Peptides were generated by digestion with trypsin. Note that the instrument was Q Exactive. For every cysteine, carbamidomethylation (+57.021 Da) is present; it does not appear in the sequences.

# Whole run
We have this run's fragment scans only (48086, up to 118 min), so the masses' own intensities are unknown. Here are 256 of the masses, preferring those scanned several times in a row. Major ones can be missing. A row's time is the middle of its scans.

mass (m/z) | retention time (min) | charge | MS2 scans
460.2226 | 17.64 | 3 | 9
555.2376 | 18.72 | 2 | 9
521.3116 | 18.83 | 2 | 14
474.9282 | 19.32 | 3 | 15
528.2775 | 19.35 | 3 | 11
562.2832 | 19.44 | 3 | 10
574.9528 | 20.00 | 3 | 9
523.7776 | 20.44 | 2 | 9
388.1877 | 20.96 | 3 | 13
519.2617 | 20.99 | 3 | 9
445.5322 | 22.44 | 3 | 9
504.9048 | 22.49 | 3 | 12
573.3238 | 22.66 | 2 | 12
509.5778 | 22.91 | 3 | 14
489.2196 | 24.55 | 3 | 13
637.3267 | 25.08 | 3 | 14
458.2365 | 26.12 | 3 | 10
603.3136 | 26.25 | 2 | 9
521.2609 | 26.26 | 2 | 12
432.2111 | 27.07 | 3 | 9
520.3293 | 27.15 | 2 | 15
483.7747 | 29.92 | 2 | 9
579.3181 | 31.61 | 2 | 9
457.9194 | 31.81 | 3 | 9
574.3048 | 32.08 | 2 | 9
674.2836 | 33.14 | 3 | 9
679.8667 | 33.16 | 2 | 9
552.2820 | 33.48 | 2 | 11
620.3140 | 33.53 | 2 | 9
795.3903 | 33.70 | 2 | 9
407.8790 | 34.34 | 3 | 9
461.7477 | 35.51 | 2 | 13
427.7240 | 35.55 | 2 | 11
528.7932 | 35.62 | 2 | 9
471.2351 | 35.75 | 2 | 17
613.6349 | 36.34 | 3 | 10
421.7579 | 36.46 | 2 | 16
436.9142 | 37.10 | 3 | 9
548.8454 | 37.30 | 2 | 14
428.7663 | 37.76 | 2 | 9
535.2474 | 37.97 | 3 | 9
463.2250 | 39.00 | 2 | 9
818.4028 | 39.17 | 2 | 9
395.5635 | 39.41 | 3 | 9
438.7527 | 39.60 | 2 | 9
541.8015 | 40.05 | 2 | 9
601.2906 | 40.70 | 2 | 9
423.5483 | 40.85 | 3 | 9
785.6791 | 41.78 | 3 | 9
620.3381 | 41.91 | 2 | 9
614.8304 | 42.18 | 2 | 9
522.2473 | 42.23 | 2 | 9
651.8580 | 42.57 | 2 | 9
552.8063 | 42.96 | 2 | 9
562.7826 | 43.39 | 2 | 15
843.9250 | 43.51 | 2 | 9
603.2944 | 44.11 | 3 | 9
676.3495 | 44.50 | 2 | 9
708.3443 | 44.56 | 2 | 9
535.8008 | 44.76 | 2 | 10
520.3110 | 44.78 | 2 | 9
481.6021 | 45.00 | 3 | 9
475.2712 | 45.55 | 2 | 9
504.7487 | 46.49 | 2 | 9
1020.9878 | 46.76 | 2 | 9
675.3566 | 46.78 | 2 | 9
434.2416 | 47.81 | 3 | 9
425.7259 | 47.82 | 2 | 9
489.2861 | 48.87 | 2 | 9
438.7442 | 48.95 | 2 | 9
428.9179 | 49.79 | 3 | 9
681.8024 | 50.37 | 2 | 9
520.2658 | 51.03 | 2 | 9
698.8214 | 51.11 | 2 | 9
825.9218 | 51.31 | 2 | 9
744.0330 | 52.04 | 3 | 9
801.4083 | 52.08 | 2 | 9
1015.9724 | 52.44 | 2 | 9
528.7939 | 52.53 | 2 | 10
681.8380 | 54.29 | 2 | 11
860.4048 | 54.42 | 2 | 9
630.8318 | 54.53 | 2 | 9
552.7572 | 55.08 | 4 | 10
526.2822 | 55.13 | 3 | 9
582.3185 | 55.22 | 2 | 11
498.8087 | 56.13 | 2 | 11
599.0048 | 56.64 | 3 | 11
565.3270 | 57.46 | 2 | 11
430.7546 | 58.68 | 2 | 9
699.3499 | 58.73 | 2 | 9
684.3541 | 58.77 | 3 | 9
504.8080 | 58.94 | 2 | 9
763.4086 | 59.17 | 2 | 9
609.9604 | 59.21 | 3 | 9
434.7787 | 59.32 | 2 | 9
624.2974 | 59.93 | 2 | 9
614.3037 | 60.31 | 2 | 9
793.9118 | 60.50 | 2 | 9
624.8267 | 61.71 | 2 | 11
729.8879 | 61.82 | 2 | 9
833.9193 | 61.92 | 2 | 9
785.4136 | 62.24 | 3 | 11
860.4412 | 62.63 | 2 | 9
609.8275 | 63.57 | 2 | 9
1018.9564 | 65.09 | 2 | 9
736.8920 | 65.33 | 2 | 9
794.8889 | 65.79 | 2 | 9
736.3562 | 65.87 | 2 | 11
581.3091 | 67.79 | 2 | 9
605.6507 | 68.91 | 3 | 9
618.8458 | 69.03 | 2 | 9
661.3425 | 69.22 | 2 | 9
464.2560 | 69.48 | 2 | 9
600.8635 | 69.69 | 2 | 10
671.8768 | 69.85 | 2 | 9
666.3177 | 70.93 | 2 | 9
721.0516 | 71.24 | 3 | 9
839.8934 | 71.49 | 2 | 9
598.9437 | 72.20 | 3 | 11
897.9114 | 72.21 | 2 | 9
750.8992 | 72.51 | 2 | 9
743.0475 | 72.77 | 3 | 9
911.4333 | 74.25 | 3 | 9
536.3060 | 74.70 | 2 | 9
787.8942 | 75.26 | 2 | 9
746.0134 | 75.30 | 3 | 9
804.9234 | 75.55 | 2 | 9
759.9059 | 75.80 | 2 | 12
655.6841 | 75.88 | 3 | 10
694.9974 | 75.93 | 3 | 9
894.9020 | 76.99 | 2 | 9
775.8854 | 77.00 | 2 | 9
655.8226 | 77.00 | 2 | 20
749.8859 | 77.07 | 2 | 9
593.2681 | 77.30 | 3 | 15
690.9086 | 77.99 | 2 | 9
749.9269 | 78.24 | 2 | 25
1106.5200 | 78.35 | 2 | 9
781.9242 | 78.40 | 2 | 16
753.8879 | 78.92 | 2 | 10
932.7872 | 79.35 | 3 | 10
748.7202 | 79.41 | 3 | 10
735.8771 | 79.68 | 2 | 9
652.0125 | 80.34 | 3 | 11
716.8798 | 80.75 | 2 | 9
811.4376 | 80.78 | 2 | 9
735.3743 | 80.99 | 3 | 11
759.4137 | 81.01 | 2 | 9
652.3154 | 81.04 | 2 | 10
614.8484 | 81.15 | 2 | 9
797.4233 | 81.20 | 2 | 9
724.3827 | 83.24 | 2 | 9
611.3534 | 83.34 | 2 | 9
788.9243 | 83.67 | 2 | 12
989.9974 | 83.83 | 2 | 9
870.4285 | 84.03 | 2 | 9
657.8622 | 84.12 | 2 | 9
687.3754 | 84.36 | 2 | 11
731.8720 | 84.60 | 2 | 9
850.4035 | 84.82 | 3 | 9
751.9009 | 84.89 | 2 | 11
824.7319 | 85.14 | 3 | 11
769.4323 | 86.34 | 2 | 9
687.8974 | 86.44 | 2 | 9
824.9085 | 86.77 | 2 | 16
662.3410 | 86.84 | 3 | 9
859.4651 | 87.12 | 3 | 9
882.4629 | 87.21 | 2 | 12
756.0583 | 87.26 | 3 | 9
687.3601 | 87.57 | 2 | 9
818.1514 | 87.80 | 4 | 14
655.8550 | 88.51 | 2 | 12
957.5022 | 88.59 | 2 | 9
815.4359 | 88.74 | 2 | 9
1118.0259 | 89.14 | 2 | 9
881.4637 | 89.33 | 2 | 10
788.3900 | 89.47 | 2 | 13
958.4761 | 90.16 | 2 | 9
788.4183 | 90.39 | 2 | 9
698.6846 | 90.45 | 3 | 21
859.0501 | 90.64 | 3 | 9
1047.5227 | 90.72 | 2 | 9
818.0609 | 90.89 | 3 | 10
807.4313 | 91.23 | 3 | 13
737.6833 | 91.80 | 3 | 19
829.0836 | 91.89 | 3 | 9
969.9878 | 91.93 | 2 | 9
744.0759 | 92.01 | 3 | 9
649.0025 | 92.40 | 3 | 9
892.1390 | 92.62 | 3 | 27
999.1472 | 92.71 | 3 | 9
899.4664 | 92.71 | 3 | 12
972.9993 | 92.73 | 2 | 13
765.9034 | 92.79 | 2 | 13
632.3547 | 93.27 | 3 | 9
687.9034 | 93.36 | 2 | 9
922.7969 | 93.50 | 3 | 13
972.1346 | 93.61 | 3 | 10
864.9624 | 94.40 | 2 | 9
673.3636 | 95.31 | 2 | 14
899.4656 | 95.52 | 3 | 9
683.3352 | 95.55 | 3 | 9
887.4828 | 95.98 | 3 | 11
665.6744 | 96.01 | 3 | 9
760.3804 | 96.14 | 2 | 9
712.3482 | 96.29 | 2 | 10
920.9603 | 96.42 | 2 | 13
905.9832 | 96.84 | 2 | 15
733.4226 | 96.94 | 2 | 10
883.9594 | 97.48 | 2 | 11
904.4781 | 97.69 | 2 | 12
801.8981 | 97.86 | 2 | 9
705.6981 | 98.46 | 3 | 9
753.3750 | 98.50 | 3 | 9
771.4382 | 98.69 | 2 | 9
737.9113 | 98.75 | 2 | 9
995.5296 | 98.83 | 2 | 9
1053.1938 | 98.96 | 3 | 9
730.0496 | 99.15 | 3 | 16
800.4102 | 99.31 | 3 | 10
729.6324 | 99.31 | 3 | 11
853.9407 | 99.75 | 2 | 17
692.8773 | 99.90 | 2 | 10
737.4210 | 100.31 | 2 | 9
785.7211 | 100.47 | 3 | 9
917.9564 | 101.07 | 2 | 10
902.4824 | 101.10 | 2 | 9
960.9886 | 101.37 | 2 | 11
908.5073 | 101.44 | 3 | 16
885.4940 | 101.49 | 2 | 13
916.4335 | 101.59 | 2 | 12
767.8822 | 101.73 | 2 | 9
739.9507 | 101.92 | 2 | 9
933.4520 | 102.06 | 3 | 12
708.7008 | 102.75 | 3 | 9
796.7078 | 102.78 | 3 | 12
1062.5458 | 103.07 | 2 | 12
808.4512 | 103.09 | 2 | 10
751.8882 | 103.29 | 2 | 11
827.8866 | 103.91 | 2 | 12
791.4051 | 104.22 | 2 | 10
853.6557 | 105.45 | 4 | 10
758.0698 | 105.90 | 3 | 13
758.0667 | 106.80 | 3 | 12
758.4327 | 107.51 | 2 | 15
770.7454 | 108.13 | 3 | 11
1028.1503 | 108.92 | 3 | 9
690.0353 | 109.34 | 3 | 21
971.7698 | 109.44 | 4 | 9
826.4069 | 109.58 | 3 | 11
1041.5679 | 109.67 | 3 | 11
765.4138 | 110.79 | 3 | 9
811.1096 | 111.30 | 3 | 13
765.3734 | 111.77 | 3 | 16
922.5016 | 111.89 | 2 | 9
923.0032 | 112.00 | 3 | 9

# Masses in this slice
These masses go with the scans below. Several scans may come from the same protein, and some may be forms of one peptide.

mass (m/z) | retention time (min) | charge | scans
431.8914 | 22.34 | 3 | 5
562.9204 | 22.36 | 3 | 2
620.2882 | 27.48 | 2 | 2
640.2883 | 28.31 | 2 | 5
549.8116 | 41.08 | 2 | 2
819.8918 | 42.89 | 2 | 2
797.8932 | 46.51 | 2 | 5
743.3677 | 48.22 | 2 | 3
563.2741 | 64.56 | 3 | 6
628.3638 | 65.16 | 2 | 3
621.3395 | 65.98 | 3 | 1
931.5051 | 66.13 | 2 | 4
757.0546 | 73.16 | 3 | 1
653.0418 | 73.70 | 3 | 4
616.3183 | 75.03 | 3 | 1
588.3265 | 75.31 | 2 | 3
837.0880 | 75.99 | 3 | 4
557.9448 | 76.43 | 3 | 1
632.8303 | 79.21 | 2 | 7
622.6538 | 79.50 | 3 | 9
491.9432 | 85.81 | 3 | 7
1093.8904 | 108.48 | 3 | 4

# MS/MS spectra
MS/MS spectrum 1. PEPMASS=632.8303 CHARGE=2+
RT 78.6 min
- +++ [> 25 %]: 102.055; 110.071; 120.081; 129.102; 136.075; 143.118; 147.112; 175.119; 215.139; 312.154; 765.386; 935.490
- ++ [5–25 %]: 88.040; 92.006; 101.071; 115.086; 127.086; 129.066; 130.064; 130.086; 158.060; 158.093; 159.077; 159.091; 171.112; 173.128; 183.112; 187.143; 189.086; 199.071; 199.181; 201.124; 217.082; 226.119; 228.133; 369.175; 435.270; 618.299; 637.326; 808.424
Peak assignments:
175.119 → y1
435.270 → y3
637.326 → y5
765.386 → y7
935.490 → y9
217.082 → b2
158.093 → y1-17
199.071 → b2-18
312.154 → b3-18
369.175 → b4-18
102.055 → a1
189.086 → a2
101.071 → int(GA-28)
129.066 → int(GA)
143.118 → int(LG-28)
159.077 → int(AS)
171.112 → int(LG)
173.128 → int(SL-28)
183.112 → int(SL-18)
201.124 → int(SL)
228.133 → int(GLG)
88.040 → Imm-D
120.081 → Imm-F
Assignment: ESLGLGASDLFR - 99%

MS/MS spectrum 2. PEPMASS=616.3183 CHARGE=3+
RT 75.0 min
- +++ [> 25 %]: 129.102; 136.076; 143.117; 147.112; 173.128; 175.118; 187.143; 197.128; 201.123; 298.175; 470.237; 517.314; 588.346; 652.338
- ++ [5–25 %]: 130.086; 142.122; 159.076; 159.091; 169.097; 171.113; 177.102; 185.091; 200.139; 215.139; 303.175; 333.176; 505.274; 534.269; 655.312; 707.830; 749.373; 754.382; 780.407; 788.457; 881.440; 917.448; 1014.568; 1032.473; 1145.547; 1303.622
Peak assignments:
333.176 → y3
470.237 → y4
655.312 → y6
754.382 → y7
917.448 → y8
1032.473 → y9
1145.547 → y10
1303.622 → y12
215.139 → b2
707.830 → y13-17^2+
197.128 → b2-18
298.175 → b3-18
187.143 → a2
136.076 → Imm-Y
Assignment: ITTVQSAIDYVNAHKDA picked at isotope +1 - 99%

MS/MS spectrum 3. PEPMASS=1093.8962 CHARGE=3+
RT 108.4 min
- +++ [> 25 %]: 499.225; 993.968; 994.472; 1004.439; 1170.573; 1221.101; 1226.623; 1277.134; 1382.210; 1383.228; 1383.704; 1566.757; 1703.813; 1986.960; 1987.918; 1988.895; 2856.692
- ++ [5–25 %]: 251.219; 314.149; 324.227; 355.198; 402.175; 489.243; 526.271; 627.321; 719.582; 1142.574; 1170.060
Peak assignments:
526.271 → y4
627.321 → y5
1226.623 → y11
1566.757 → y14
1703.813 → y15
993.968 → y18^2+
1170.060 → y22^2+
1277.134 → y24^2+
1382.210 → y26^2+
499.225 → b6-18
324.227 → int(PIL)
994.472 → y18^2+ 13C
Assignment: GGAPSFPILTGPVVPADHPENPFGQAVTFFGR - 90%

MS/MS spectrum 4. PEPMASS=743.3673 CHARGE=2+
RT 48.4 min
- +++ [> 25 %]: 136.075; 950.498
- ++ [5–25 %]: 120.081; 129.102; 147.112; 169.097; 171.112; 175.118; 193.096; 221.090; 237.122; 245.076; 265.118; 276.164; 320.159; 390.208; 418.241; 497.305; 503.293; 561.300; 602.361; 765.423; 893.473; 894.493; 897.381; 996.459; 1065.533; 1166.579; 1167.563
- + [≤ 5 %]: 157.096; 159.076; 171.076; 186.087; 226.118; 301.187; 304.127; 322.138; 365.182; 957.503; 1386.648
Peak assignments:
175.118 → y1
276.164 → y2
390.208 → y3
503.293 → y4
602.361 → y5
765.423 → y6
893.473 → y7
950.498 → y8
1065.533 → y9
1166.579 → y10
1386.648 → y12
157.096 → b2
320.159 → b3
129.102 → a2
186.087 → int(GQ)
193.096 → int(GY-28)
221.090 → int(GY)
237.122 → int(YT-28)
265.118 → int(YT)
304.127 → int(GYT-18)
322.138 → int(GYT)
136.075 → Imm-Y
Assignment: VGYTDGQYVLNTR - 99%

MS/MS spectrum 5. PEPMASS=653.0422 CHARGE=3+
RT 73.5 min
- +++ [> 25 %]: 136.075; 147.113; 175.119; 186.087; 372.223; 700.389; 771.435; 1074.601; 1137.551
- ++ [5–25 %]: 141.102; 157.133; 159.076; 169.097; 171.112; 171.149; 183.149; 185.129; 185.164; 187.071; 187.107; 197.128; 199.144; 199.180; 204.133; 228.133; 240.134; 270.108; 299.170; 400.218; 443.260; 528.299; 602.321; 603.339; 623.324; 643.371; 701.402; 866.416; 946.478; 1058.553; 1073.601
Peak assignments:
147.113 → y1
204.133 → y2
372.223 → y4
443.260 → y5
643.371 → y7
700.389 → y8
771.435 → y9
186.087 → b2
299.170 → b3
400.218 → b4
1073.601 → b10
187.107 → y2-17
528.299 → b10-18^2+
141.102 → int(AP-28)
157.133 → int(IA-28)
169.097 → int(AP)
171.149 → int(VV-28)
185.129 → int(IA)
197.128 → int(PV)
199.144 → int(VV)
228.133 → int(NI)
240.134 → int(APA)
136.075 → Imm-Y
Assignment: ANITKPVVSYIAGVTAPAGK - 99%

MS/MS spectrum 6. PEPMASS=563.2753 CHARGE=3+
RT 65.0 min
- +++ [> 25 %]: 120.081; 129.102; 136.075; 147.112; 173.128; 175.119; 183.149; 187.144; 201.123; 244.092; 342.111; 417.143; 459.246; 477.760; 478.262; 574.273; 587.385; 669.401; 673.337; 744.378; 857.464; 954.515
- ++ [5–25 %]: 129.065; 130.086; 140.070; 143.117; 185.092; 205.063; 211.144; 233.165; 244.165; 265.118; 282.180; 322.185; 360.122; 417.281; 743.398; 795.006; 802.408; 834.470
Peak assignments:
175.119 → y1
322.185 → y2
459.246 → y3
574.273 → y4
673.337 → y5
744.378 → y6
857.464 → y7
954.515 → y8
477.760 → y8^2+
360.122 → b3-18
417.143 → b4-18
129.065 → int(GA)
183.149 → int(IP-28)
205.063 → int(M(ox)G)
211.144 → int(IP)
244.092 → int(GAD)
282.180 → int(PLA)
120.081 → Imm-F
478.262 → y8^2+ 13C
Assignment: ETM(ox)GADIPLAVDHFR - 99%

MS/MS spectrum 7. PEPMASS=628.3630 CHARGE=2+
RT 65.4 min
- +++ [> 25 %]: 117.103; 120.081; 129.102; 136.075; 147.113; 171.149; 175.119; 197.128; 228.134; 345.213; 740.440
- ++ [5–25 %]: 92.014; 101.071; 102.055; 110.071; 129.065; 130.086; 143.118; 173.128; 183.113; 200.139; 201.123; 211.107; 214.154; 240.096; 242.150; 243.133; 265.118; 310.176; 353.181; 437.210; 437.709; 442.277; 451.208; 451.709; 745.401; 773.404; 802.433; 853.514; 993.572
Peak assignments:
175.119 → y1
442.277 → y4
740.440 → y7
853.514 → y8
171.149 → a2
101.071 → Imm-Q
Assignment: VVGM(ox)LGQILGPR - 90%

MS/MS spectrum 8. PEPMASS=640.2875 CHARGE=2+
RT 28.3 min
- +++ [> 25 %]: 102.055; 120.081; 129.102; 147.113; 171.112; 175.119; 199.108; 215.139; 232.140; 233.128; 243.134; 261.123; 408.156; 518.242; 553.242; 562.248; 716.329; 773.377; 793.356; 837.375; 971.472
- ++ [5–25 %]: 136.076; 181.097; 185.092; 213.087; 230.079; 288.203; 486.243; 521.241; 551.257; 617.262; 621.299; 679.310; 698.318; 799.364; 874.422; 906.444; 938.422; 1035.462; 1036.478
Peak assignments:
175.119 → y1
551.257 → y4
679.310 → y5
793.356 → y6
906.444 → y7
120.081 → Imm-F
Assignment: GSNDLNQNFDR - 95%

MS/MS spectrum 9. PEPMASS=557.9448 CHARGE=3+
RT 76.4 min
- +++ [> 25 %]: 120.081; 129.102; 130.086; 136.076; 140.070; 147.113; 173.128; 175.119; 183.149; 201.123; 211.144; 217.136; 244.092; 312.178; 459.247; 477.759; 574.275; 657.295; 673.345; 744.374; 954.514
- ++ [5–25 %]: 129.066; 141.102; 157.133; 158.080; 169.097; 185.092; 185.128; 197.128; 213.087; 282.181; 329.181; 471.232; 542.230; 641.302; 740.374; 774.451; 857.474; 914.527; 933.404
Compared with scan 6, the neutral mass is about 15.99 Da lighter. The peaks in common include scan 6's y1, y3, y4, y5, y6, y7, y8 and y8^2+.
Peak assignments:
175.119 → y1
459.247 → y3
574.275 → y4
673.345 → y5
744.374 → y6
857.474 → y7
954.514 → y8
477.759 → y8^2+
213.087 → b2-18
244.092 → int(GAD)
282.181 → int(PLA)
120.081 → Imm-F
Assignment: ETMGADIPLAVDHFR - 99%

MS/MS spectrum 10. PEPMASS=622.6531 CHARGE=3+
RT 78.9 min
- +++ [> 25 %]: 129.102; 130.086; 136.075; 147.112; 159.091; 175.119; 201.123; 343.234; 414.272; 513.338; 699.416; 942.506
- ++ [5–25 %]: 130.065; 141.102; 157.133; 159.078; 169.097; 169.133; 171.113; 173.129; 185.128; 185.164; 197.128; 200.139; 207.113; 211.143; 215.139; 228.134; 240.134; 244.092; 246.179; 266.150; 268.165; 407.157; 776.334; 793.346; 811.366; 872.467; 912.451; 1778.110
Peak assignments:
147.112 → y1
246.179 → y2
343.234 → y3
414.272 → y4
513.338 → y5
699.416 → y6
942.506 → y9
811.366 → b6
129.102 → y1-18
130.086 → y1-17
240.134 → b2-18
793.346 → b6-18
141.102 → int(AP-28)
169.097 → int(AP)
169.133 → int(PV-28)
171.113 → int(IG)
197.128 → int(PV)
228.134 → int(IGG)
244.092 → int(EN)
268.165 → int(VAP)
407.157 → int(YEN)
136.075 → Imm-Y
159.091 → Imm-W
Assignment: EKYENFIGGEWVAPVK - 99%

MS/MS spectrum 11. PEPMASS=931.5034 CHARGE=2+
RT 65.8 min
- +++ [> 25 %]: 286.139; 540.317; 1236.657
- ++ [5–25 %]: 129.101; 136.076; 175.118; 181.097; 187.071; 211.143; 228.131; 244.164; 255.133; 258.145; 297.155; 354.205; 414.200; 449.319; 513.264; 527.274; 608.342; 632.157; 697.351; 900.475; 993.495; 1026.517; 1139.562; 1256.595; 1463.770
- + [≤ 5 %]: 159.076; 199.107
Peak assignments:
244.164 → y2
540.317 → y5
1026.517 → y9
1236.657 → y11
1463.770 → y14
187.071 → b2
286.139 → b3
513.264 → b6
129.101 → y1-18
608.342 → b7-18
159.076 → a2
258.145 → a3
211.143 → int(LP)
228.131 → int(LGG)
297.155 → int(QPA)
697.351 → int(PLTQEQ)
Assignment: GEVLGGLPLTQEQPAQPK - 90%

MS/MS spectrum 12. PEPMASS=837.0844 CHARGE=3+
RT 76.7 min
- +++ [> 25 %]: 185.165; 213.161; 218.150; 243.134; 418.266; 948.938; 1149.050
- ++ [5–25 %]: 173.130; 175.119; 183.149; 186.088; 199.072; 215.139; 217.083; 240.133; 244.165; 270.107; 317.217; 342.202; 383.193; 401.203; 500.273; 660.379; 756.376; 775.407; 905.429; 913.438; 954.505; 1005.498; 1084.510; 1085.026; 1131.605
Peak assignments:
218.150 → y2
317.217 → y3
418.266 → y4
775.407 → y7
1131.605 → y11
756.376 → y14^2+
913.438 → y17^2+
948.938 → y18^2+
1005.498 → y19^2+
1084.510 → y21^2+
1149.050 → y22^2+
213.161 → b2
342.202 → b3
500.273 → b5
185.165 → a2
186.088 → int(AN)
199.072 → int(ES-18)
215.139 → int(LT)
217.083 → int(ES)
243.134 → int(LE)
401.203 → int(LESA)
Assignment: VLESAIANAEHNEGADIDELTVAK - 90%

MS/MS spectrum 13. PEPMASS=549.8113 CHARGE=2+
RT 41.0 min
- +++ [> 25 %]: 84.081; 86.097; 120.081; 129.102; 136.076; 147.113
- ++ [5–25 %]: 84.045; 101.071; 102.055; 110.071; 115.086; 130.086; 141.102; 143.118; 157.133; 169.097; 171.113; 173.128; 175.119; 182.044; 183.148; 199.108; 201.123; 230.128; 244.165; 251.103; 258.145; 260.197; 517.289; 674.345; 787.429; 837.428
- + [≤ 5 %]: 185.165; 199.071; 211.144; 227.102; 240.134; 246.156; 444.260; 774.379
Peak assignments:
175.119 → y1
674.345 → y5
787.429 → y6
199.108 → b2
171.113 → a2
84.045 → Imm-E-18
86.097 → Imm-L/I
101.071 → Imm-Q
102.055 → Imm-E
Assignment: TPILIEQER - 99%

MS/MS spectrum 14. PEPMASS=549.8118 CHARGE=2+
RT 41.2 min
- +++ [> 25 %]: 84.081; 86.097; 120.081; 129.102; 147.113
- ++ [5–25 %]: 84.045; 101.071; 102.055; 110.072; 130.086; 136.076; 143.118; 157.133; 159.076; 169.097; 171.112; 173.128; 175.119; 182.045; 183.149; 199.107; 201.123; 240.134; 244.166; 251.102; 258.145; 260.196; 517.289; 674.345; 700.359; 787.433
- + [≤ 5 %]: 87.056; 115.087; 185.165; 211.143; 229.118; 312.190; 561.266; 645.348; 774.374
Same precursor as scan 13 and at about the same time. Recurring here: scan 13's b2, y1, y5 and y6.
Peak assignments:
175.119 → y1
561.266 → y4
674.345 → y5
787.433 → y6
199.107 → b2
312.190 → b3
171.112 → a2
84.045 → Imm-E-18
86.097 → Imm-L/I
101.071 → Imm-Q
102.055 → Imm-E
Assignment: TPILIEQER - 99%

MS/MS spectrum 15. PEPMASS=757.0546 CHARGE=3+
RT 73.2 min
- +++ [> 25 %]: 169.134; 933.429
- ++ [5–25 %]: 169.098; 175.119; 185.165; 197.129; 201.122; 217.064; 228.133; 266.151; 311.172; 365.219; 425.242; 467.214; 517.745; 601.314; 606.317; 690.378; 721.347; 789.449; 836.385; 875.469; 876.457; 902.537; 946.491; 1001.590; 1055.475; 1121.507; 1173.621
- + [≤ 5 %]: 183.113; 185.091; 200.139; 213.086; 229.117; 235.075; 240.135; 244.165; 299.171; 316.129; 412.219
Peak assignments:
175.119 → y1
606.317 → y5
721.347 → y6
836.385 → y7
933.429 → y8
467.214 → y8^2+
517.745 → y9^2+
1121.507 → y10
197.129 → b2
365.219 → b4
789.449 → b8
902.537 → b9
1001.590 → b10
169.134 → a2
169.098 → int(PA)
185.091 → int(PD-28)
201.122 → int(ID-28)
213.086 → int(PD)
217.064 → int(M(ox)S-18)
229.117 → int(ID)
235.075 → int(M(ox)S)
266.151 → int(PPA)
425.242 → int(PVID)
Assignment: VPPAPVIDIVM(ox)STPDDTTQTR - 99%

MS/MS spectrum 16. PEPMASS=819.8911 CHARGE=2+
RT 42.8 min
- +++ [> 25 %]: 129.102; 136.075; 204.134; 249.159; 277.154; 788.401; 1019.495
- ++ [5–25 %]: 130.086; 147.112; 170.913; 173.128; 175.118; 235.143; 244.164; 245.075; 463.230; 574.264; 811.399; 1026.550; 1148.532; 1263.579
Peak assignments:
147.112 → y1
204.134 → y2
463.230 → y4
1019.495 → y11
1148.532 → y12
277.154 → b2
129.102 → y1-18
130.086 → y1-17
574.264 → y5-17
249.159 → a2
245.075 → int(DE)
136.075 → Imm-Y
Assignment: IYVDEGGSGGIQCVGK - 90%

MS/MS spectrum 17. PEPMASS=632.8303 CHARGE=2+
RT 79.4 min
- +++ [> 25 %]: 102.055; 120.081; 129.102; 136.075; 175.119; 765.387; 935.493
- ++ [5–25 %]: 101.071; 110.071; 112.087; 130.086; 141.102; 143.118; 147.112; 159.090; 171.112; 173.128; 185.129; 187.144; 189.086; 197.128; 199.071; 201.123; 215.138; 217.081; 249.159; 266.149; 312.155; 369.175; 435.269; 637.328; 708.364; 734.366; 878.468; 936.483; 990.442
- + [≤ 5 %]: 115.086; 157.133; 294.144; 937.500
The same precursor as scan 1. The peaks in common include scan 1's b2, y1, y3, y5, y7 and y9.
Peak assignments:
175.119 → y1
435.269 → y3
637.328 → y5
708.364 → y6
765.387 → y7
878.468 → y8
935.493 → y9
217.081 → b2
199.071 → b2-18
312.155 → b3-18
369.175 → b4-18
102.055 → a1
189.086 → a2
143.118 → int(LG-28)
171.112 → int(LG)
173.128 → int(SL-28)
201.123 → int(SL)
112.087 → Imm-R-17
120.081 → Imm-F
Assignment: ESLGLGASDLFR - 99%

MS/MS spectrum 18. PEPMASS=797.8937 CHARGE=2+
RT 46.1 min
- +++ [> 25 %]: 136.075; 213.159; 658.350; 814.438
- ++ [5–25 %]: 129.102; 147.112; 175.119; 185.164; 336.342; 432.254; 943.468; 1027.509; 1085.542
Peak assignments:
175.119 → y1
432.254 → y4
658.350 → y6
814.438 → y8
213.159 → b2
185.164 → a2
136.075 → Imm-Y
Assignment: VLYEM(ox)EGVPESVAR - 90%

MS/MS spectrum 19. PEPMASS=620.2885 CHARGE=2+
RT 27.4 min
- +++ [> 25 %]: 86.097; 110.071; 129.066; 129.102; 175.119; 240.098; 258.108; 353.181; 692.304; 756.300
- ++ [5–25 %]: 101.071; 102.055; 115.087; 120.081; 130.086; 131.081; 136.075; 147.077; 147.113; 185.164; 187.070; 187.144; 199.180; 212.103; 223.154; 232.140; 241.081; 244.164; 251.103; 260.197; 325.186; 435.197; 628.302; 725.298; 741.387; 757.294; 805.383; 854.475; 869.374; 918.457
Peak assignments:
175.119 → y1
232.140 → y2
756.300 → y6
435.197 → y7^2+
258.108 → b2
692.304 → y6-64
805.383 → y7-64
240.098 → b2-18
241.081 → b2-17
353.181 → b3-18
102.055 → a1
86.097 → Imm-L/I
101.071 → Imm-Q
Assignment: EQLIM(ox)EM(ox)TGR - 99%

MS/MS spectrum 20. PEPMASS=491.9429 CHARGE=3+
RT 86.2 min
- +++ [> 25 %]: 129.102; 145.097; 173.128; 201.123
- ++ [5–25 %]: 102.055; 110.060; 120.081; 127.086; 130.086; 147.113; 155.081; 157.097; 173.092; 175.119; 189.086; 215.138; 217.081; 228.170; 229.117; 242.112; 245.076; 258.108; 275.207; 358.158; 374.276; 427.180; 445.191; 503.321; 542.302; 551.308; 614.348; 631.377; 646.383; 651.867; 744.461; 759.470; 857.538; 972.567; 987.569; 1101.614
Peak assignments:
147.113 → y1
275.207 → y2
374.276 → y3
503.321 → y4
631.377 → y5
744.461 → y6
857.538 → y7
972.567 → y8
1101.614 → y9
551.308 → y9^2+
173.092 → b2
129.102 → y1-18
130.086 → y1-17
614.348 → y5-17
542.302 → y9-18^2+
155.081 → b2-18
242.112 → b3-18
145.097 → a2
358.158 → int(LED)
445.191 → int(SLED)
102.055 → Imm-E
Assignment: ATSLEDLLQEVKK - 99%

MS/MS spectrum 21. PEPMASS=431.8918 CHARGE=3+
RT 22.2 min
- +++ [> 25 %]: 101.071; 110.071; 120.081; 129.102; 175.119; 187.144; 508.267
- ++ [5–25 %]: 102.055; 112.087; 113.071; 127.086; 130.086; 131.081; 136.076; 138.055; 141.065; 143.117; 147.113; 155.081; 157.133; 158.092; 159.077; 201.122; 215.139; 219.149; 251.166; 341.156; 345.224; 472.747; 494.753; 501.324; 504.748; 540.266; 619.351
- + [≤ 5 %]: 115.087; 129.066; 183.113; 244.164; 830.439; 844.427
Peak assignments:
175.119 → y1
501.324 → y4
251.166 → y4^2+
504.748 → y9^2+
540.266 → y10^2+
215.139 → b2
158.092 → y1-17
844.427 → y8-17
472.747 → y9-64^2+
508.267 → y10-64^2+
187.144 → a2
112.087 → Imm-R-17
Assignment: TIAM(ox)GSTDGLRR - 90%

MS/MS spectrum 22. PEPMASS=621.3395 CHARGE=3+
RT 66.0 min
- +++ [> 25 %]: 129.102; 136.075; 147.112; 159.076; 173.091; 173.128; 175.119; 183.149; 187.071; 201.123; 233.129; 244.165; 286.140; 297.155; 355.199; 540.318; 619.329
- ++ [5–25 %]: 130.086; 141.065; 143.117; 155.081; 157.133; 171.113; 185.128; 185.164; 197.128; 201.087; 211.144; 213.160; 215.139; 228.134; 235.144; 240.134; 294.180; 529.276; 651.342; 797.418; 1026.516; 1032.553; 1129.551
Same neutral mass as scan 11, at another charge and at about the same time. Recurring here: that scan's b2, b3, y2, y5 and y9.
Peak assignments:
147.112 → y1
244.165 → y2
540.318 → y5
797.418 → y7
1026.516 → y9
187.071 → b2
286.140 → b3
129.102 → y1-18
130.086 → y1-17
355.199 → y3-17
651.342 → y6-17
159.076 → a2
228.134 → int(LGG)
297.155 → int(QPA)
Assignment: GEVLGGLPLTQEQPAQPK - 90%

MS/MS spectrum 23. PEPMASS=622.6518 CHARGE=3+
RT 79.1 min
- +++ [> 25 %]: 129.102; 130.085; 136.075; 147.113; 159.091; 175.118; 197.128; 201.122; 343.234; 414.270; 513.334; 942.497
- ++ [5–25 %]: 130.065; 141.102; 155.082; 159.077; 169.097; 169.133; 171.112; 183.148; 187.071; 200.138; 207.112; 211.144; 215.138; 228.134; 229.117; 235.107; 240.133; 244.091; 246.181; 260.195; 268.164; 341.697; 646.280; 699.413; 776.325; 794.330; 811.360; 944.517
The same precursor as scan 10 and at about the same time. Shared peaks include scan 10's b6, y1, y2, y3, y4, y5, y6 and y9.
Peak assignments:
147.113 → y1
246.181 → y2
343.234 → y3
414.270 → y4
513.334 → y5
699.413 → y6
942.497 → y9
811.360 → b6
129.102 → y1-18
130.085 → y1-17
341.697 → y6-17^2+
240.133 → b2-18
646.280 → b5-18
794.330 → b6-17
141.102 → int(AP-28)
159.077 → int(GE-28)
169.097 → int(AP)
169.133 → int(PV-28)
171.112 → int(IG)
187.071 → int(GE)
197.128 → int(PV)
228.134 → int(IGG)
244.091 → int(EN)
268.164 → int(VAP)
136.075 → Imm-Y
159.091 → Imm-W
Assignment: EKYENFIGGEWVAPVK - 99%

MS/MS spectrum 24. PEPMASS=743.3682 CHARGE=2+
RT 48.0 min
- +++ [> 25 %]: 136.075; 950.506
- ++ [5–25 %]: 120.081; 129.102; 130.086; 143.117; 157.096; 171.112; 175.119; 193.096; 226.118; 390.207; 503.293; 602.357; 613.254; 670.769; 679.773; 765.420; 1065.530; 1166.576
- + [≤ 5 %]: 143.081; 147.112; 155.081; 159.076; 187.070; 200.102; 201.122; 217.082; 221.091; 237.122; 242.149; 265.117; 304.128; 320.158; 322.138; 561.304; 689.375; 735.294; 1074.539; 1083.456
The same precursor as scan 4 and at about the same time. The peaks in common include that scan's y1, y3, y4, y5, y6, y8, y9 and y10.
Peak assignments:
175.119 → y1
390.207 → y3
503.293 → y4
602.357 → y5
765.420 → y6
950.506 → y8
1065.530 → y9
1166.576 → y10
157.096 → b2
320.158 → b3
129.102 → a2
193.096 → int(GY-28)
217.082 → int(TD)
221.091 → int(GY)
237.122 → int(YT-28)
265.117 → int(YT)
304.128 → int(GYT-18)
322.138 → int(GYT)
136.075 → Imm-Y
Assignment: VGYTDGQYVLNTR - 99%

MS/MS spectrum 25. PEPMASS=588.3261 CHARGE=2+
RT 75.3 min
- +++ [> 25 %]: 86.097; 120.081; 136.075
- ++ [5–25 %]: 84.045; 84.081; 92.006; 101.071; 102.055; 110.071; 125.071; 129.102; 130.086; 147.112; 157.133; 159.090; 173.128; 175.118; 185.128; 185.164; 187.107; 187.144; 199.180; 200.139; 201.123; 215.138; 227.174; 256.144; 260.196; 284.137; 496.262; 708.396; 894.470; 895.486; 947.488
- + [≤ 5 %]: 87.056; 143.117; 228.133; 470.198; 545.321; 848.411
Peak assignments:
147.112 → y1
260.196 → y2
708.396 → y6
894.470 → y7
496.262 → y8^2+
185.128 → b2
129.102 → y1-18
130.086 → y1-17
157.133 → a2
256.144 → int(PW-28)
284.137 → int(PW)
470.198 → int(PWGE)
84.045 → Imm-E-18
84.081 → Imm-K-17
86.097 → Imm-L/I
102.055 → Imm-E
136.075 → Imm-Y
159.090 → Imm-W
Assignment: IAPWGEYVIK - 90%

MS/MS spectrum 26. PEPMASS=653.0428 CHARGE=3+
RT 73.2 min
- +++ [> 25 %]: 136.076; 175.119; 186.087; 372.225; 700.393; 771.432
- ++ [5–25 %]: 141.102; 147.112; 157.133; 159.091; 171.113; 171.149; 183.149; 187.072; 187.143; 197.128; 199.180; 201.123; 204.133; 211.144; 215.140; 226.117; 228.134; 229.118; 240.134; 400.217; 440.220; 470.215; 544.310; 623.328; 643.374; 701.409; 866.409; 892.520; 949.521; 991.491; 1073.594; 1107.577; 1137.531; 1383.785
The same precursor as scan 5 and at about the same time. Recurring here: that scan's b4, b10, y1, y2, y4, y7, y8 and y9.
Peak assignments:
147.112 → y1
204.133 → y2
372.225 → y4
544.310 → y6
643.374 → y7
700.393 → y8
771.432 → y9
186.087 → b2
400.217 → b4
1073.594 → b10
892.520 → b9-18
187.143 → int(IT-28)
197.128 → int(PV)
201.123 → int(VT)
215.140 → int(IT)
226.117 → int(PAG)
228.134 → int(NI)
240.134 → int(APA)
136.076 → Imm-Y
Assignment: ANITKPVVSYIAGVTAPAGK - 99%

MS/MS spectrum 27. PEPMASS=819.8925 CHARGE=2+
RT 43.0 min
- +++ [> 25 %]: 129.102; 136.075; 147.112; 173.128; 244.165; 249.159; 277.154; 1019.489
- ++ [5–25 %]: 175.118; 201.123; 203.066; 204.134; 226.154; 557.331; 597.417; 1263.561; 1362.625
Same precursor as scan 16 and at about the same time. The peaks in common include that scan's b2, y1, y2 and y11.
Peak assignments:
147.112 → y1
204.134 → y2
1019.489 → y11
1263.561 → y13
1362.625 → y14
277.154 → b2
129.102 → y1-18
249.159 → a2
136.075 → Imm-Y
Assignment: IYVDEGGSGGIQCVGK - 90%

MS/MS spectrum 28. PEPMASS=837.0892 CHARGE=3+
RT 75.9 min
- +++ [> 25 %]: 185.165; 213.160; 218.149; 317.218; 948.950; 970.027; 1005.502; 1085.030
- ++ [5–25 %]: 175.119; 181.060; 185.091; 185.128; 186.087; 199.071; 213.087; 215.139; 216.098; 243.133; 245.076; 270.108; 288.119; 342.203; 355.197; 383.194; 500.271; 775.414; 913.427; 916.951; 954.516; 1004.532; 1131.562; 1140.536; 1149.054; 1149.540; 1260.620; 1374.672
The same precursor as scan 12. The peaks in common include that scan's b5, y2, y3, y7, y17^2+, y18^2+, y19^2+ and y22^2+.
Peak assignments:
218.149 → y2
317.218 → y3
775.414 → y7
1260.620 → y12
1374.672 → y13
913.427 → y17^2+
948.950 → y18^2+
1005.502 → y19^2+
1149.054 → y22^2+
213.160 → b2
342.203 → b3
500.271 → b5
1140.536 → y22-17^2+
185.165 → a2
185.128 → int(AI)
186.087 → int(AN)
215.139 → int(LT)
243.133 → int(LE)
245.076 → int(DE)
270.108 → int(ESA-18)
288.119 → int(ESA)
Assignment: VLESAIANAEHNEGADIDELTVAK - 90%

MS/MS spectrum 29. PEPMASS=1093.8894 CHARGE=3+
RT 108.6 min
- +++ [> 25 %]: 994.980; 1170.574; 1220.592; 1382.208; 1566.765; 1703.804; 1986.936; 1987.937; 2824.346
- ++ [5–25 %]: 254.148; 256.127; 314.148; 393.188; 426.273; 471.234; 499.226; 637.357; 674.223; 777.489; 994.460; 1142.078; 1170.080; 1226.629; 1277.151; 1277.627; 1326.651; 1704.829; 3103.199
Same precursor as scan 3 and at about the same time. Shared peaks include scan 3's y11, y14, y15, y22^2+, y24^2+ and y26^2+.
Peak assignments:
1226.629 → y11
1566.765 → y14
1703.804 → y15
1986.936 → y18
1170.080 → y22^2+
1220.592 → y23^2+
1277.151 → y24^2+
1382.208 → y26^2+
1277.627 → b26^2+
499.226 → b6-18
254.148 → int(GPV)
256.127 → int(APS)
1170.574 → y22^2+ 13C
1987.937 → y18 13C
Assignment: GGAPSFPILTGPVVPADHPENPFGQAVTFFGR - 90%

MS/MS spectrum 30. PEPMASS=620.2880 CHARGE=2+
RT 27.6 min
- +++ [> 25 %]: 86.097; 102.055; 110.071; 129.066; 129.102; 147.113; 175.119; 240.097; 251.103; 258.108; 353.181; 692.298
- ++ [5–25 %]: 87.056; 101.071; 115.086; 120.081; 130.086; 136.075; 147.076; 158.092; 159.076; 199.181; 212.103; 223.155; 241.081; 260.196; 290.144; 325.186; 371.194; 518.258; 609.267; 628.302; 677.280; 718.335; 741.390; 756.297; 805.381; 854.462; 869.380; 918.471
Same precursor as scan 19 and at about the same time. The peaks in common include scan 19's b2, y1 and y6.
Peak assignments:
175.119 → y1
609.267 → y5
756.297 → y6
869.380 → y7
258.108 → b2
371.194 → b3
158.092 → y1-17
692.298 → y6-64
805.381 → y7-64
918.471 → y8-64
240.097 → b2-18
241.081 → b2-17
353.181 → b3-18
102.055 → a1
159.076 → int(TG)
86.097 → Imm-L/I
101.071 → Imm-Q
Assignment: EQLIM(ox)EM(ox)TGR - 99%

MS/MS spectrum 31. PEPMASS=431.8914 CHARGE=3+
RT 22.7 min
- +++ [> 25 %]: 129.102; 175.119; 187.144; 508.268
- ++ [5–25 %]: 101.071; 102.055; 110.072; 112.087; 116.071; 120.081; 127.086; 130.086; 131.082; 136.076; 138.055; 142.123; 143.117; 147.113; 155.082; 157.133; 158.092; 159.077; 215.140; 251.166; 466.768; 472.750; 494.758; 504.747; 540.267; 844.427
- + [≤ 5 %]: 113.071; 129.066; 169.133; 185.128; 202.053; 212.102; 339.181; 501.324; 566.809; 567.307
The same precursor as scan 21. The peaks in common include that scan's b2, y1, y4, y4^2+, y9^2+ and y10^2+.
Peak assignments:
175.119 → y1
501.324 → y4
251.166 → y4^2+
504.747 → y9^2+
540.267 → y10^2+
215.140 → b2
158.092 → y1-17
844.427 → y8-17
472.750 → y9-64^2+
508.268 → y10-64^2+
187.144 → a2
112.087 → Imm-R-17
Assignment: TIAM(ox)GSTDGLRR - 90%

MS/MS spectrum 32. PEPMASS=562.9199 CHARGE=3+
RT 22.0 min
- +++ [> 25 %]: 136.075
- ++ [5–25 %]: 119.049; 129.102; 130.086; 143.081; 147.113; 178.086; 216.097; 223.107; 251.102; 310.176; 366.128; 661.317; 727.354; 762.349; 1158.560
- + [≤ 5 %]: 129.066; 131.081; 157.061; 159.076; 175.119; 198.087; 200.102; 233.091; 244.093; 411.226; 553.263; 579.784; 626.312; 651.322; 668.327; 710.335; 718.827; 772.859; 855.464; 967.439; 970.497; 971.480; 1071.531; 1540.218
Peak assignments:
147.113 → y1
310.176 → y2
411.226 → y3
626.312 → y5
855.464 → y7
970.497 → y8
1071.531 → y9
1158.560 → y10
579.784 → y10^2+
661.317 → y11^2+
718.827 → y12^2+
762.349 → y13^2+
251.102 → b2
366.128 → b3
129.102 → y1-18
130.086 → y1-17
233.091 → b2-18
223.107 → a2
198.087 → int(TN-18)
216.097 → int(TN)
136.075 → Imm-Y
Assignment: YSDYSTDK(me)STNTYK - 30%

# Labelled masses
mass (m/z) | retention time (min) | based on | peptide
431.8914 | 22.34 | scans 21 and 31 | TIAM(ox)GSTDGLRR
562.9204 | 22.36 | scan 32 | YSDYSTDK(me)STNTYK (only a guess)
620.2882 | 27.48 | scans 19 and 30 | EQLIM(ox)EM(ox)TGR
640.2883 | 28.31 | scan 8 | GSNDLNQNFDR
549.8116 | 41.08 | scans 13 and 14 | TPILIEQER
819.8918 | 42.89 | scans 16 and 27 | IYVDEGGSGGIQCVGK
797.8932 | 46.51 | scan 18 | VLYEM(ox)EGVPESVAR
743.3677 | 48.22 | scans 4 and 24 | VGYTDGQYVLNTR
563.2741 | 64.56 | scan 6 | ETM(ox)GADIPLAVDHFR
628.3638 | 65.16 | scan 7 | VVGM(ox)LGQILGPR
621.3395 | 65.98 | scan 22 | GEVLGGLPLTQEQPAQPK
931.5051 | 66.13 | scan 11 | GEVLGGLPLTQEQPAQPK
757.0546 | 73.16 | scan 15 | VPPAPVIDIVM(ox)STPDDTTQTR
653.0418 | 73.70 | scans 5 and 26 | ANITKPVVSYIAGVTAPAGK
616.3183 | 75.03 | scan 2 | ITTVQSAIDYVNAHKDA picked at isotope +1
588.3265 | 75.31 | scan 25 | IAPWGEYVIK
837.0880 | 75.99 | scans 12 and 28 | VLESAIANAEHNEGADIDELTVAK
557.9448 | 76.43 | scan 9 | ETMGADIPLAVDHFR
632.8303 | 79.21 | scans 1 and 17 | ESLGLGASDLFR
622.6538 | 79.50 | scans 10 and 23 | EKYENFIGGEWVAPVK
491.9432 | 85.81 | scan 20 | ATSLEDLLQEVKK
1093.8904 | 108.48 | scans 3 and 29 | GGAPSFPILTGPVVPADHPENPFGQAVTFFGR